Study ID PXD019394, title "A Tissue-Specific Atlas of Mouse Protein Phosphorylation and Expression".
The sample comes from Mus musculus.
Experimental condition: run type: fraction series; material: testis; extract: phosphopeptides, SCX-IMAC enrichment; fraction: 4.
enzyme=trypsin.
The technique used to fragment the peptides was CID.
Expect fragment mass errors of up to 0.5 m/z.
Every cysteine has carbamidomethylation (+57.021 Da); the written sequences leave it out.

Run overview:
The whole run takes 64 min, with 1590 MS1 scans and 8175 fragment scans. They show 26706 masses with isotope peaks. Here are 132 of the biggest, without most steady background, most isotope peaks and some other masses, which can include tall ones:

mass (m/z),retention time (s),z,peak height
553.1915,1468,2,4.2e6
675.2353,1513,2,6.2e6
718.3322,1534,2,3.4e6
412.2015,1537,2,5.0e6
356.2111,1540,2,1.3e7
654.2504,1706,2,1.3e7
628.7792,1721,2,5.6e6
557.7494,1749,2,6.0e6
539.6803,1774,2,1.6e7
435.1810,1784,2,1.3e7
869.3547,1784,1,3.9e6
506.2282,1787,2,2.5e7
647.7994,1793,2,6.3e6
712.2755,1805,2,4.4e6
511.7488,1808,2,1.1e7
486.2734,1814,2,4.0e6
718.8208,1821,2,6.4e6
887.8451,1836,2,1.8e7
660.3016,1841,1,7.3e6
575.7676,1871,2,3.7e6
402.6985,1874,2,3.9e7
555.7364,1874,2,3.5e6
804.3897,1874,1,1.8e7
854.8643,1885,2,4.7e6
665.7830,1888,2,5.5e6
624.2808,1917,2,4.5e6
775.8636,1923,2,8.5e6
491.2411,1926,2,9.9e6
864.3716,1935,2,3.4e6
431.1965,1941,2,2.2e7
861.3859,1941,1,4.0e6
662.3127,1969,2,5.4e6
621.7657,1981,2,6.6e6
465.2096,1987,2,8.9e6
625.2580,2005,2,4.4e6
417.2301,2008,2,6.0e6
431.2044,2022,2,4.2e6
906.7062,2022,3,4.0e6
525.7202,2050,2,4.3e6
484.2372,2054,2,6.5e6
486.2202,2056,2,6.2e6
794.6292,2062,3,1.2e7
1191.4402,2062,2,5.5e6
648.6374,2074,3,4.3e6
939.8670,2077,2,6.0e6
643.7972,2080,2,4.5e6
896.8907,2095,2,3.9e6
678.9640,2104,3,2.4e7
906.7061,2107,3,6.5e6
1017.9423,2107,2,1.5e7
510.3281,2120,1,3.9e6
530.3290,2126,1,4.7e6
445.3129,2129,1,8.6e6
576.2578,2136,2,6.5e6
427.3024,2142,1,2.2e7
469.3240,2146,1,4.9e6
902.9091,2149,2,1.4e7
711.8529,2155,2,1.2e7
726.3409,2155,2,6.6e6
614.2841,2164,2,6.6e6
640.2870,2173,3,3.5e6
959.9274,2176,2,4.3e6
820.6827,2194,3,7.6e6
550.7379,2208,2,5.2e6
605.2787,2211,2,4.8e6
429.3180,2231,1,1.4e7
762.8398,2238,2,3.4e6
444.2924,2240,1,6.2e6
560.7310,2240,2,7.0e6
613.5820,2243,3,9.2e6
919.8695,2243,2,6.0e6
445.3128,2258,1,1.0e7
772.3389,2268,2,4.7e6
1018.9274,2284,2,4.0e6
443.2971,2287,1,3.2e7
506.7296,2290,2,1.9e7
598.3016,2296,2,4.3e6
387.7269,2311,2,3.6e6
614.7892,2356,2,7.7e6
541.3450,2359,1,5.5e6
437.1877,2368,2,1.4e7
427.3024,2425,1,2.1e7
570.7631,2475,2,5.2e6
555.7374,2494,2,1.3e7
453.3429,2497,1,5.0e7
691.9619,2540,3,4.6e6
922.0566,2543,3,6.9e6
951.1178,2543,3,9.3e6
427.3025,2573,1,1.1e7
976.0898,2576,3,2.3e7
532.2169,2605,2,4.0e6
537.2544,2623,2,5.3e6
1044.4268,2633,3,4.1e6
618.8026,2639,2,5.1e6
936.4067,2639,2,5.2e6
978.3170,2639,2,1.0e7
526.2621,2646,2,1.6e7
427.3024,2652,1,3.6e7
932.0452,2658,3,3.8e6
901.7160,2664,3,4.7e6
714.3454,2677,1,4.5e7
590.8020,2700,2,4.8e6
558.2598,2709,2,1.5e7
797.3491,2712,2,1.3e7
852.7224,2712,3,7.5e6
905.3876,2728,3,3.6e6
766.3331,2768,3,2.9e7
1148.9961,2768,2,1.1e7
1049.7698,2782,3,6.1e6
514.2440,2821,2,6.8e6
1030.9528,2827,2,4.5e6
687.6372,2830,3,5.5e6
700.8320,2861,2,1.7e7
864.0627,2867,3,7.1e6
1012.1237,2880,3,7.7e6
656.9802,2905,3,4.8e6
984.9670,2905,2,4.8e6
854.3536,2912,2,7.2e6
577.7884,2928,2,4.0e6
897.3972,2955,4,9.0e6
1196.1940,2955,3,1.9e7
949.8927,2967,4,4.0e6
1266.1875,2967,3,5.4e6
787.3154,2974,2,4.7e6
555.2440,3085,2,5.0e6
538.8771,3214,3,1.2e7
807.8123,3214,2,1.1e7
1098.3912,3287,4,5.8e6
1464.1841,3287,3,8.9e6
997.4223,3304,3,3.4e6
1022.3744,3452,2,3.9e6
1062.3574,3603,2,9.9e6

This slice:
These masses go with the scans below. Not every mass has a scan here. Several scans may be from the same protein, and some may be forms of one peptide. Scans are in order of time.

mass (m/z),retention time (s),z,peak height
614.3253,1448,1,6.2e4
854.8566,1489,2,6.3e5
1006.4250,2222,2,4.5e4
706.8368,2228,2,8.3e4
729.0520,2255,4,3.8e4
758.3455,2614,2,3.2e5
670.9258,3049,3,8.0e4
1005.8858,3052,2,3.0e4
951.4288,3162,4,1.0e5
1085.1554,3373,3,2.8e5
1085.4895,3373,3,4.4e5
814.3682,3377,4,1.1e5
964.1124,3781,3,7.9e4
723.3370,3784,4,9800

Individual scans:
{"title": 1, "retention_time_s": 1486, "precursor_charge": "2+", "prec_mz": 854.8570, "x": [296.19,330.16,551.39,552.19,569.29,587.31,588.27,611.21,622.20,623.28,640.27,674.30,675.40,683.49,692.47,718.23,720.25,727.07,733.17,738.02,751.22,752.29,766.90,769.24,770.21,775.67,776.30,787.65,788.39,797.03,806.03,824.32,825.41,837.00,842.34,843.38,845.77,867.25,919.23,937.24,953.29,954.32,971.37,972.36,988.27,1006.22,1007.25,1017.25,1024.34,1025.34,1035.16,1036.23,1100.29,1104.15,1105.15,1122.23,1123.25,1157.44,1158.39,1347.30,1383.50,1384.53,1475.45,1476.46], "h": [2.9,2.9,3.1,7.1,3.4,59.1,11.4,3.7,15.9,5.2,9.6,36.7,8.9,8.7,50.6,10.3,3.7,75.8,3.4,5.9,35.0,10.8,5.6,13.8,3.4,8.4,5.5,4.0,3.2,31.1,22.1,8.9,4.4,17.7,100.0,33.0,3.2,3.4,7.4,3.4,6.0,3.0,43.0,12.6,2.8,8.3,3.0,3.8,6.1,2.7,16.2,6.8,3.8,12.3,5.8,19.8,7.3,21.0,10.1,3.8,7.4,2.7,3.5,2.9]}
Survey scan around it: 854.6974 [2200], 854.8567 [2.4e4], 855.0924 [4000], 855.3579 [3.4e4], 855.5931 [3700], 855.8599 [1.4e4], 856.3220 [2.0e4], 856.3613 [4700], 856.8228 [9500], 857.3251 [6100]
Plausible peptides:
  ASS(+79.97)PEGEEPASPQQSK 98%
Protein: Partitioning defective 3 homolog B (Pard3b, Q9CSB4)
Assigned peaks: b5+ 552.19, y5-H2O+ 569.29, y5+ 587.31, y5+ iso1 588.27, b7-H3PO4+ 640.27, y6+ 674.30, y6+ iso1 675.40, y13-H2O++ 683.49, y13++ 692.47, b7-H2O+ 720.25, y14-H3PO4++ 727.07, b7+ 738.02, b8-H3PO4+ 769.24, y14++ 775.67, precursor-H3PO4++ 806.03, y8-H2O+ 824.32, y8+ 842.34, y8+ iso1 843.38, precursor-H2O++ 845.77, b8+ 867.25, b10-H3PO4+ 937.24, y9-H2O+ 953.29, y9+ 971.37, y9+ iso1 972.36, b10-H2O+ 1017.25, b11-H3PO4+ 1024.34, b11-H3PO4+ iso1 1025.34, b10+ 1035.16, b10+ iso1 1036.23, y10+ 1100.29, b11-H2O+ 1104.15, b11-H2O+ iso1 1105.15, b11+ 1122.23, b11+ iso1 1123.25, y11+ 1157.44, y11+ iso1 1158.39, b13+ 1347.30, y13+ 1383.50, y13+ iso1 1384.53, b14+ 1475.45, b14+ iso1 1476.46

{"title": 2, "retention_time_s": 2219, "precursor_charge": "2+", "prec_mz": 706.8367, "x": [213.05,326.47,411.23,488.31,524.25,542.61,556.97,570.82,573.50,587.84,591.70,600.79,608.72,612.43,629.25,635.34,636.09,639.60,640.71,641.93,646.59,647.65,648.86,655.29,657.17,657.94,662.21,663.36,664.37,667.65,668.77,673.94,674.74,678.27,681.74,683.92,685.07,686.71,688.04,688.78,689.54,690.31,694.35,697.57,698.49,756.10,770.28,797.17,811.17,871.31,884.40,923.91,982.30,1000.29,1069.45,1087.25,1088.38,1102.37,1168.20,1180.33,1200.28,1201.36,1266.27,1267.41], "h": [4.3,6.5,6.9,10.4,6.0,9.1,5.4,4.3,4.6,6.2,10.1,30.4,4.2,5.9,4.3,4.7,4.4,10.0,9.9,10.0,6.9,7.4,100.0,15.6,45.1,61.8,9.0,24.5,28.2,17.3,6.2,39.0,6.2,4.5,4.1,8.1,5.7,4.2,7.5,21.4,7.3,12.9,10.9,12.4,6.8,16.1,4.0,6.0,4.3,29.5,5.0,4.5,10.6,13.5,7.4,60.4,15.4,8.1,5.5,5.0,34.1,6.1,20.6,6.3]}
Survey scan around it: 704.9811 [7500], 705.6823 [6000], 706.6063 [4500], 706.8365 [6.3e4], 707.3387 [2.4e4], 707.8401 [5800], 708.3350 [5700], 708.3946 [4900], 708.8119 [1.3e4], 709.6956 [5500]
Plausible peptides:
  VLLSEDTS(+79.97)GGNIK 90%
  VLLSEDT(+79.97)SGGNIK 10%
Too few site-determining ions to place the modification firmly.
Protein: Isoform 1 of Natural resistance-associated macrophage protein 2 (Slc11a2, P49282-2) (or a close relative)
Assigned peaks (best match): b2+ 213.05, y5+ 488.31, b5-H2O+ 524.25, y11-H2O++ 591.70, y11++ 600.79, a6+ 629.25, y6+ 655.29, b6+ or y12++ 657.17, precursor-H3PO4++ 657.94, precursor-H2O++ 697.57, y7+ 756.10, y8+ 871.31, b9-H3PO4+ 884.40, b9+ 982.30, y9+ 1000.29, y10+ 1087.25, y10+ iso1 1088.38, y11-H3PO4+ 1102.37, y11+ 1200.28, y11+ iso1 1201.36, b12+ 1266.27, b12+ iso1 1267.41

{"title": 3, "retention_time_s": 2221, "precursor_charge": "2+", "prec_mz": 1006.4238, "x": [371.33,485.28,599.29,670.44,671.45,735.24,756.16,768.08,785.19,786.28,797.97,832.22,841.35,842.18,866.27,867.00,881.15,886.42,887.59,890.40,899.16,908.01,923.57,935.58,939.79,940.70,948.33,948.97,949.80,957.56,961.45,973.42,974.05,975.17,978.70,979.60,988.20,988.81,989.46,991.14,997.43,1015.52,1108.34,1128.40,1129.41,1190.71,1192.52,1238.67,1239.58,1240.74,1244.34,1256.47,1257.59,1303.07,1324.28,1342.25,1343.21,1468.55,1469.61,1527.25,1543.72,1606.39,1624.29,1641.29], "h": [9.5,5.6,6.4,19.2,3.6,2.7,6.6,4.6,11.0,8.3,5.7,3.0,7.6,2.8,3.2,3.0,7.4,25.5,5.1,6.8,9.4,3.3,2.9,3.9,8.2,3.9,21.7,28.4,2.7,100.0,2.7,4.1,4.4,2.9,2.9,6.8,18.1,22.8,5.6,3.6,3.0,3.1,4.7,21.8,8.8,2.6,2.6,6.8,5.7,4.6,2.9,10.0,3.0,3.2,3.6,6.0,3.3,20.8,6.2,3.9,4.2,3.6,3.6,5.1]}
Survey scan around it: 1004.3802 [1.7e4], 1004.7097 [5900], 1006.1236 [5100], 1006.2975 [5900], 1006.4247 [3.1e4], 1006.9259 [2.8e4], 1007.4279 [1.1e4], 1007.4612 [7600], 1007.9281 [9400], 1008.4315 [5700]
Plausible peptides:
  MTSGS(+79.97)PDQLETDANNPVR 85%
  MTS(+79.97)GSPDQLETDANNPVR 15%
Too few site-determining ions to place the modification firmly.
Protein: RIMS-binding protein 3 (Rimbp3, Q3V0F0)
Assigned peaks (best match): y3+ 371.33, y4+ 485.28, y5+ 599.29, y6+ 670.44, y6+ iso1 671.45, b7+ 756.16, y7+ 785.19, y15-H3PO4++ 797.97, y16-H3PO4++ 841.35, b8-H2O+ 866.27, y8+ 886.42, y8+ iso1 887.59, y16++ 890.40, b9-H3PO4+ 899.16, precursor-H3PO4++ 957.56, y9+ 1015.52, b10-H2O+ 1108.34, y10+ 1128.40, b12-H3PO4+ 1244.34, y11+ 1256.47, y11+ iso1 1257.59, b12-H2O+ 1324.28, b12+ 1342.25, b12+ iso1 1343.21, y13+ 1468.55, y13+ iso1 1469.61, b15-H3PO4+ 1543.72

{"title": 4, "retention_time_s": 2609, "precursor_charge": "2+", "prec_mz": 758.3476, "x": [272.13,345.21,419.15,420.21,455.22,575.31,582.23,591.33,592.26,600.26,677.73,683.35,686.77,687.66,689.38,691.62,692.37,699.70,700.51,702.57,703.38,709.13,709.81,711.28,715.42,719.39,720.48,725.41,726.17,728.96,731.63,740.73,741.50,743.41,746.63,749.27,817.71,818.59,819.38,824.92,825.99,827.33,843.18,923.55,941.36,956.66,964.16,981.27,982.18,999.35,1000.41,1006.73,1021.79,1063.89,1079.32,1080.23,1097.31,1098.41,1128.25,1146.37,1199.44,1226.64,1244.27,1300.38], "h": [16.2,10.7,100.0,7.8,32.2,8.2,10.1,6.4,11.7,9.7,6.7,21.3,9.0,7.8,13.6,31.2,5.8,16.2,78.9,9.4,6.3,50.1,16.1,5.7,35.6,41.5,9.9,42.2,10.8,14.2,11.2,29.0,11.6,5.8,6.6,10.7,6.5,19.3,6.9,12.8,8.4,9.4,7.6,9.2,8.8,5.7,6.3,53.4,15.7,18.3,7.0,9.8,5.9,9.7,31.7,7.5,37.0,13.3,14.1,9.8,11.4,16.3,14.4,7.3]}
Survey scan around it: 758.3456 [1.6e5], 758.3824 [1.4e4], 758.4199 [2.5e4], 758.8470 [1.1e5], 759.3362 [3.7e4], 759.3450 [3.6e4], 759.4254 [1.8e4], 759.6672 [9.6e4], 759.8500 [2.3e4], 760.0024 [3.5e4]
Plausible peptides:
  SQTTS(+79.97)LENGVFPR 85%
Protein: Folliculin-interacting protein 1 (Fnip1, Q68FD7)
Assigned peaks: y2+ 272.13, y6++ 345.21, y3+ 419.15, y3+ iso1 420.21, y5+ 575.31, y10-H2O++ 591.33, b6-H3PO4+ or y10++ 600.26, y6+ 689.38, precursor-H3PO4++ 709.13, precursor-H2O++ 749.27, b7+ 827.33, b8-H3PO4+ 843.18, b8+ 941.36, b9-NH3+ 981.27, b9-NH3+ iso1 982.18, b10-H3PO4+ 999.35, b10-H2O+ 1079.32, b10+ 1097.31, b11-H3PO4+ 1146.37, y10+ 1199.44, b11+ 1244.27, y11+ 1300.38

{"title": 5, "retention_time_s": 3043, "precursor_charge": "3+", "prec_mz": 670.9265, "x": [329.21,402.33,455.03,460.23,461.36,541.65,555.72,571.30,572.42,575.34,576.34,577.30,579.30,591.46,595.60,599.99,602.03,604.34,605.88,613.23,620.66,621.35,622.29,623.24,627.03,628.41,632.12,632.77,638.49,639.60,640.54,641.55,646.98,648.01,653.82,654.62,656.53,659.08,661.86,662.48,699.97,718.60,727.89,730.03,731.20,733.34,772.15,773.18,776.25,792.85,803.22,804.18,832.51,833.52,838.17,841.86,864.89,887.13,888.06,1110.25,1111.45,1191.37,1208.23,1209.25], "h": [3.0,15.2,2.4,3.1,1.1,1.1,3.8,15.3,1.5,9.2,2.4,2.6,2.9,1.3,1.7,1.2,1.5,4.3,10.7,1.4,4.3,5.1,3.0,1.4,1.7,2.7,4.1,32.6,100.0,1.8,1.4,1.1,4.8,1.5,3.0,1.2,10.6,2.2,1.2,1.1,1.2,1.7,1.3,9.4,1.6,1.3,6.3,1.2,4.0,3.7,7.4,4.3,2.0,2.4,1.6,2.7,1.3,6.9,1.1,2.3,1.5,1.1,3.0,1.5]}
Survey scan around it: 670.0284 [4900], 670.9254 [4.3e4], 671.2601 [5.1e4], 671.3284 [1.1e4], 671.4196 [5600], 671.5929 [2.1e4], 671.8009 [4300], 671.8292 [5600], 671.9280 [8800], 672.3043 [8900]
Plausible peptides:
  S(+79.97)AS(+79.97)FFAVHSNPMDMPGR 99%
Protein: Folliculin-interacting protein 1 (Fnip1, Q68FD7)
Assigned peaks: y3+ 329.21, y7++ 402.33, y4+ 460.23, y4+ iso1 461.36, b10-H3PO4++ 555.72, y10++ 571.30, y5+ 575.34, y5+ iso1 576.34, b11-H3PO4++ 604.34, y11++ 620.66, precursor-H3PO4+++ 638.49, y12++ 656.53, y13++ 730.03, b7-H3PO4+ 772.15, b7-H3PO4+ iso1 773.18, b13++ 776.25, b14-H3PO4++ 792.85, y15++ 887.13, b10+ 1208.23, b10+ iso1 1209.25

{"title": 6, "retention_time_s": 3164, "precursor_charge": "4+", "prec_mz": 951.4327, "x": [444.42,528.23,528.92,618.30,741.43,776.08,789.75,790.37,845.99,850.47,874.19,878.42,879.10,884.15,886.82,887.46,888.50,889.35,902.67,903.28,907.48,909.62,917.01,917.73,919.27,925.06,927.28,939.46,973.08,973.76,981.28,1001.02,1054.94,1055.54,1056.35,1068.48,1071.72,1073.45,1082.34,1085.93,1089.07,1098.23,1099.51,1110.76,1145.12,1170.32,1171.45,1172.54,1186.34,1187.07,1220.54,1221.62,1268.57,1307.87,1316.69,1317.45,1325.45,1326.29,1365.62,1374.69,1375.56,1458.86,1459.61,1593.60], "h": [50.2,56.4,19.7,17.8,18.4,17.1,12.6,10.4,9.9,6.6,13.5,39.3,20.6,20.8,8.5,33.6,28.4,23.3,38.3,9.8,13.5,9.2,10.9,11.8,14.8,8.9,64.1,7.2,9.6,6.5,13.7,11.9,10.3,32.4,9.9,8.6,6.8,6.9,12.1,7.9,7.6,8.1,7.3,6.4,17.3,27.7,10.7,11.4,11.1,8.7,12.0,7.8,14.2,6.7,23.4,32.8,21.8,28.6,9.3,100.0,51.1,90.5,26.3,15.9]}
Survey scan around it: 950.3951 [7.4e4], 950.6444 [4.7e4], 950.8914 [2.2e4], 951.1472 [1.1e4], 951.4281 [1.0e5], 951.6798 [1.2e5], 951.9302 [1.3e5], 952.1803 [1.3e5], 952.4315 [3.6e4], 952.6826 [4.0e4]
Plausible peptides:
  ASVLGLGDGEEAAPPLRS(+79.97)DPEGGDS(+79.97)PLPAPGDPLTCK 85%
Protein: Zinc finger protein 687 (Znf687, Q9D2D7)
Assigned peaks: y8++ 444.42, y10++ 528.23, y5+ 618.30, y21+++ 776.08, y7+ 790.37, y24+++ 878.42, y8+ 887.46, b19-H3PO4++ 909.62, precursor-H3PO4++++ 927.28, y10+ 1055.54, y10+ iso1 1056.35, b21++ 1071.72, y20++ 1085.93, b12+ 1099.51, y33+++ 1145.12, b24++ 1186.34, y23++ 1268.57, y24++ 1317.45, b27-H2O++ 1365.62, b27++ 1374.69, b29++ 1458.86, b32++ 1593.60

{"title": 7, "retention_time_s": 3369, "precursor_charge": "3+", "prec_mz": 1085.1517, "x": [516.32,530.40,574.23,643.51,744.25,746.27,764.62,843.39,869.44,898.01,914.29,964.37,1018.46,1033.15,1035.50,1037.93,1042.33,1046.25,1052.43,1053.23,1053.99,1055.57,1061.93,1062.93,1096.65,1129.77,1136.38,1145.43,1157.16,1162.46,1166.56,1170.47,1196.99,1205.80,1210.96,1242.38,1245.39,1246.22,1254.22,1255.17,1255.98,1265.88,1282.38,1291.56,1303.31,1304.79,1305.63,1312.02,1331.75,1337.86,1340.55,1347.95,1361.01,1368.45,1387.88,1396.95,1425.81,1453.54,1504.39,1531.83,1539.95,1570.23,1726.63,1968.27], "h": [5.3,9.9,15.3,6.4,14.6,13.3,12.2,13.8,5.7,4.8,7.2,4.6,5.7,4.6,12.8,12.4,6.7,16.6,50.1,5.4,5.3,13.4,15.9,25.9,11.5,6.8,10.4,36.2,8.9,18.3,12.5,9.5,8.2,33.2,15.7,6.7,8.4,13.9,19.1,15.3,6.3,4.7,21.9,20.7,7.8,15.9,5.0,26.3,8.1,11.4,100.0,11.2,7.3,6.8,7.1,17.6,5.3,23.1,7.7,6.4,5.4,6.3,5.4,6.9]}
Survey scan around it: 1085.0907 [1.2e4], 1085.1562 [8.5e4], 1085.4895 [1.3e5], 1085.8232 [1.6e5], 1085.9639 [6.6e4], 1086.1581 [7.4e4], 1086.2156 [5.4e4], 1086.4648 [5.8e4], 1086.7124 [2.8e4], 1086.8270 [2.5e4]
Plausible peptides:
  VTFLIGDSMS(+79.97)PDS(+79.97)DTELRSQAVVDQINR 75%
  VTFLIGDSMS(+79.97)PDSDT(+79.97)ELRSQAVVDQINR 20%
Too few site-determining ions to place the modification firmly.
Protein: Folliculin-interacting protein 1 (Fnip1, Q68FD7)
Assigned peaks (best match): y4+ 530.40, b5+ 574.23, y6+ 744.25, b7+ 746.27, y13++ or b14-H3PO4++ 764.62, y7+ 843.39, y8+ 914.29, y26+++ 1018.46, y9+ 1042.33, precursor-H3PO4+++ 1052.43, y18++ 1061.93, b18++ 1062.93, y19-H3PO4++ 1096.65, y19-H2O++ 1136.38, y19++ 1145.43, b21-H3PO4++ 1157.16, b20++ 1170.47, b21-H2O++ 1196.99, b21++ 1205.80, y20++ 1210.96, b12-H3PO4+ or y21-H2O++ 1245.39, y21++ 1254.22, y23-H3PO4++ 1291.56, b23++ 1304.79, y22++ 1312.02, y23++ 1340.55, y24-H3PO4++ 1347.95, y24-H2O++ 1387.88, y24++ 1396.95, y25++ 1453.54, b27++ 1539.95, b15+ 1726.63

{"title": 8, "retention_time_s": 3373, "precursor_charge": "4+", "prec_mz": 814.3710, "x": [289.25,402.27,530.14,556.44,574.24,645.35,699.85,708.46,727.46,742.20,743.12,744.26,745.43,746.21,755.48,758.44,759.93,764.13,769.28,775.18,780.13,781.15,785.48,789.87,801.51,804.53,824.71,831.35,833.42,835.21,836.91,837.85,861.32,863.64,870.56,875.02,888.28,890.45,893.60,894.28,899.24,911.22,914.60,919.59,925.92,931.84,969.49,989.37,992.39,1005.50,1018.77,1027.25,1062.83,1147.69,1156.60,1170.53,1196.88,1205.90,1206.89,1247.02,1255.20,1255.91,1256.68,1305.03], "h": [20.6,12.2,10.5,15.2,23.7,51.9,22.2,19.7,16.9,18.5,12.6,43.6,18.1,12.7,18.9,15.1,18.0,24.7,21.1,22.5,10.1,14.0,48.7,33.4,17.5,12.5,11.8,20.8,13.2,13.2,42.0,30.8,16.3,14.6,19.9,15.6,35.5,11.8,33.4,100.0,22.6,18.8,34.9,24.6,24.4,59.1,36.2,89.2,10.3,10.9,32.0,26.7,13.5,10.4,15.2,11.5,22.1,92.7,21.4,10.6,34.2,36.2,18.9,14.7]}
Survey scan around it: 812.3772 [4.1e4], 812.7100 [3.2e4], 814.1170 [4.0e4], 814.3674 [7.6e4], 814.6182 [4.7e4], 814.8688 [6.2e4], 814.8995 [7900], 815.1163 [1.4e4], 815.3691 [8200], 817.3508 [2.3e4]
Plausible peptides:
  VTFLIGDSMS(+79.97)PDS(+79.97)DTELRSQAVVDQINR as its M+1 isotope 35%
  VTFLIGDSMS(+79.97)PDSDTELRS(+79.97)QAVVDQINR as its M+1 isotope 25%
  VTFLIGDSMS(+79.97)PDSDT(+79.97)ELRSQAVVDQINR as its M+1 isotope 10%
  VTFLIGDS(+79.97)MS(+79.97)PDSDTELRSQAVVDQINR as its M+1 isotope 10%
Too few site-determining ions to place the modification firmly.
Protein: Folliculin-interacting protein 1 (Fnip1, Q68FD7)
Assigned peaks (best match): y2+ 289.25, y3+ 402.27, y4+ 530.14, b5+ 574.24, y5+ 645.35, y12++ 699.85, y18+++ 708.46, y6+ 744.26, y6+ iso1 745.43, precursor-H3PO4++++ 789.87, b8+ 833.42, y21+++ 836.91, b15++ or y15-H2O++ 863.64, y23+++ 894.28, y8+ 914.60, y24+++ 931.84, y25+++ 969.49, y26+++ 1018.77, b18++ 1062.83, b20++ 1170.53, b21++ 1205.90, b22++ or b23-H3PO4++ 1255.91, b23++ 1305.03

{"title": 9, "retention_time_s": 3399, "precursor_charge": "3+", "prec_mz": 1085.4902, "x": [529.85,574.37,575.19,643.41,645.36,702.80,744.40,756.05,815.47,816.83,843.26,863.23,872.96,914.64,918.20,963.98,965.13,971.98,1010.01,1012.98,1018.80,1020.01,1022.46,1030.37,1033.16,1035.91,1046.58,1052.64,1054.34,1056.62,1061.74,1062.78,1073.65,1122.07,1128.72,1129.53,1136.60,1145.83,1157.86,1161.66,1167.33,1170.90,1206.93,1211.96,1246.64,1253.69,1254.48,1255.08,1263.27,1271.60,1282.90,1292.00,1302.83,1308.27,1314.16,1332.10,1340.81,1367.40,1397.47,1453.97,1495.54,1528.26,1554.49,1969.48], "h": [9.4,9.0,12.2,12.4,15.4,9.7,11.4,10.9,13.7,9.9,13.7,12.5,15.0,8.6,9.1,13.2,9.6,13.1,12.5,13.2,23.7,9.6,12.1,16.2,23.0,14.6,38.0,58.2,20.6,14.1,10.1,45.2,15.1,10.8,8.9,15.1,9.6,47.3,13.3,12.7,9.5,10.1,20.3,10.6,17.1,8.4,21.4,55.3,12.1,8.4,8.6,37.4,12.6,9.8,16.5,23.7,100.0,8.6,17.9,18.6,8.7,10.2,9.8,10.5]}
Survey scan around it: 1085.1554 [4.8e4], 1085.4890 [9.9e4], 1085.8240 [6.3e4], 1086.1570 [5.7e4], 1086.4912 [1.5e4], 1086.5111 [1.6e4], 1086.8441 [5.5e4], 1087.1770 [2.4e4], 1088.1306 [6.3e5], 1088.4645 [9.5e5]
Plausible peptides:
  VTFLIGDS(+79.97)MS(+79.97)PDSDTELRSQAVVDQINR as its M+1 isotope 50%
  VTFLIGDS(+79.97)MSPDS(+79.97)DTELRSQAVVDQINR as its M+1 isotope 15%
  VTFLIGDSMS(+79.97)PDS(+79.97)DTELRSQAVVDQINR as its M+1 isotope 15%
  VTFLIGDSMS(+79.97)PDSDT(+79.97)ELRSQAVVDQINR as its M+1 isotope 5%
Too few site-determining ions to place the modification firmly.
Protein: Folliculin-interacting protein 1 (Fnip1, Q68FD7)
Assigned peaks (best match): b5+ 574.37, y11++ or y17-H2O+++ 643.41, y5+ 645.36, y6+ 744.40, y7+ 843.26, y8+ 914.64, y26+++ 1018.80, y18++ 1022.46, precursor-H3PO4+++ 1052.64, y19-H3PO4++ 1056.62, b18++ 1062.78, y10+ 1129.53, b20-H2O++ 1161.66, y20++ or b20++ 1170.90, b22-H3PO4++ 1206.93, y21++ 1254.48, y22-H3PO4++ 1263.27, y23-H3PO4++ 1292.00, y23++ 1340.81, y24++ 1397.47, y25++ 1453.97

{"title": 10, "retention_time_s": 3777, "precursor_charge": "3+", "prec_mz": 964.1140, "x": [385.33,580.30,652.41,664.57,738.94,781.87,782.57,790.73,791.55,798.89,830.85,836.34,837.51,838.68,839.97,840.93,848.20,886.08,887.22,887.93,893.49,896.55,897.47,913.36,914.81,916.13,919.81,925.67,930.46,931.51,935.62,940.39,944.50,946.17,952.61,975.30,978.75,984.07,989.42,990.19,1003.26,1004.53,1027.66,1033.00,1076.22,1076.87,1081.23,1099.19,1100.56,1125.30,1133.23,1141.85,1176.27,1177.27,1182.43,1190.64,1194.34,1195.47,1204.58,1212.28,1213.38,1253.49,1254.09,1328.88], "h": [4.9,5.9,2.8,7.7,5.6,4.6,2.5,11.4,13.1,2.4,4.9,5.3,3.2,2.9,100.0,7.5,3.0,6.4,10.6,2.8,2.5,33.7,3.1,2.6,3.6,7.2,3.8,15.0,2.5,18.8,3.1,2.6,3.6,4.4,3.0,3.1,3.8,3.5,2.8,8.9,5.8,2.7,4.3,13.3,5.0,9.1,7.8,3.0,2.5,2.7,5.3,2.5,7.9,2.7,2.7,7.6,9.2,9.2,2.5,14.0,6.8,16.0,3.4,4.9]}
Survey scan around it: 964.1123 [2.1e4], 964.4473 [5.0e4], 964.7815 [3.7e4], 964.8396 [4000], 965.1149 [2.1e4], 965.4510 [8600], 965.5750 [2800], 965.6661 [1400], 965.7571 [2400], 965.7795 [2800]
Plausible peptides:
  FSFEDLSSWLPSS(+79.97)PARSPS(+79.97)PAVPLR 40%
  FSFEDLSSWLPSS(+79.97)PARS(+79.97)PSPAVPLR 30%
  FSFEDLSSWLPS(+79.97)SPARSPS(+79.97)PAVPLR 15%
  FSFEDLSSWLPS(+79.97)SPARS(+79.97)PSPAVPLR 10%
Too few site-determining ions to place the modification firmly.
Protein: Nuclear factor related to kappa B binding protein (Nfrkb, A0A1L1SSC9)
Assigned peaks (best match): y15-H3PO4++ 790.73, y14++ 791.55, y15++ 839.97, y16-H2O++ 887.22, y16++ 896.55, y8+ 916.13, precursor-H3PO4+++ 931.51, y17-H3PO4++ 940.39, y17++ 989.42, y9+ 1003.26, y18++ 1033.00, y19++ 1076.87, b9-H2O+ 1081.23, b9+ 1099.19, b10-H2O+ 1194.34, b22-H3PO4++ 1204.58, b10+ 1212.28, b22++ 1253.49

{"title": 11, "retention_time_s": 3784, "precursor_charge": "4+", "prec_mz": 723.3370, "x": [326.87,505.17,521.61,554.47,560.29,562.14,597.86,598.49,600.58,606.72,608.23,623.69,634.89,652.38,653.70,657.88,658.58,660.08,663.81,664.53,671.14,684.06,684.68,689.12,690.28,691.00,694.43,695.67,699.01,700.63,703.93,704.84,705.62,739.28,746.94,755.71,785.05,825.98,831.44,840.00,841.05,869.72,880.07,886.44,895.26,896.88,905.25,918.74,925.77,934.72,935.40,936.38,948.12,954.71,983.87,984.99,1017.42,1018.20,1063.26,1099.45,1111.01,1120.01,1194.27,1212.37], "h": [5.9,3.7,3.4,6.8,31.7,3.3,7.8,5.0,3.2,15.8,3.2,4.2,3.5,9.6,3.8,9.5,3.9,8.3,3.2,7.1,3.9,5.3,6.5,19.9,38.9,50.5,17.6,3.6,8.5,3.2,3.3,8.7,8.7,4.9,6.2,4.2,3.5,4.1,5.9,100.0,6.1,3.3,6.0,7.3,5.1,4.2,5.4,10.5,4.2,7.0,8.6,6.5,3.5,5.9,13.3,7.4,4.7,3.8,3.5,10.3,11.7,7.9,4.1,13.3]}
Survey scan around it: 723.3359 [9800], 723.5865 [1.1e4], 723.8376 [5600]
Plausible peptides:
  FSFEDLSSWLPSS(+79.97)PARSPS(+79.97)PAVPLR 30%
  FSFEDLSSWLPSS(+79.97)PARS(+79.97)PSPAVPLR 25%
  FSFEDLSSWLPSSPARS(+79.97)PS(+79.97)PAVPLR 10%
  FSFEDLSSWLPS(+79.97)SPARSPS(+79.97)PAVPLR 10%
Too few site-determining ions to place the modification firmly.
Protein: Nuclear factor related to kappa B binding protein (Nfrkb, A0A1L1SSC9), if the peptide is right
Assigned peaks (best match): y15+++ 560.29, b5-H2O+ 608.23, y6+ 652.38, y17+++ 660.08, y12++ 664.53, y18+++ 689.12, b12-H2O++ 690.28, b6+ 739.28, y15++ 840.00, b16-H2O++ 935.40, y18-H3PO4++ 983.87, b9+ 1099.45, b19-H2O++ 1111.01, b10+ 1212.37

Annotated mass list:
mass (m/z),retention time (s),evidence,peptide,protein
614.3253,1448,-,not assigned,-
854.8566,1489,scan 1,ASS(+79.97)PEGEEPASPQQSK,Pard3b
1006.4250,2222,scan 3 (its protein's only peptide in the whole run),MTSGS(+79.97)PDQLETDANNPVR (site uncertain),Rimbp3 (rests on one peptide)
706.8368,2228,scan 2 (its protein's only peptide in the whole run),VLLSEDTS(+79.97)GGNIK (site uncertain),Slc11a2 (or a close relative) (rests on one peptide)
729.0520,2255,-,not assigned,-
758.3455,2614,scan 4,SQTTS(+79.97)LENGVFPR,Fnip1
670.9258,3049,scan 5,S(+79.97)AS(+79.97)FFAVHSNPMDMPGR,Fnip1
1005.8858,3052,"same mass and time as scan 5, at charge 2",S(+79.97)AS(+79.97)FFAVHSNPMDMPGR,Fnip1
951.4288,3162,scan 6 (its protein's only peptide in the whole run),ASVLGLGDGEEAAPPLRS(+79.97)DPEGGDS(+79.97)PLPAPGDPLTCK,Znf687 (rests on one peptide)
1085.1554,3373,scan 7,VTFLIGDSMS(+79.97)PDS(+79.97)DTELRSQAVVDQINR (site uncertain),Fnip1
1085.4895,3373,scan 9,VTFLIGDS(+79.97)MS(+79.97)PDSDTELRSQAVVDQINR as its M+1 isotope (site uncertain),Fnip1
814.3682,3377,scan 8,VTFLIGDSMS(+79.97)PDS(+79.97)DTELRSQAVVDQINR as its M+1 isotope (site uncertain),Fnip1
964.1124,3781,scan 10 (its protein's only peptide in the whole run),FSFEDLSSWLPSS(+79.97)PARSPS(+79.97)PAVPLR (site uncertain),Nfrkb (rests on one peptide)
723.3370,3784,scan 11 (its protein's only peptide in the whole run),FSFEDLSSWLPSS(+79.97)PARSPS(+79.97)PAVPLR (only a guess),"Nfrkb, if the peptide is right (rests on one peptide)"

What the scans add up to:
- Scans 4, 5, 7, 8 and 9: 3 peptides of Folliculin-interacting protein 1 (Fnip1, Q68FD7). These scans cover residues 230-246, 292-304 and 751-778 of its 1165 residues.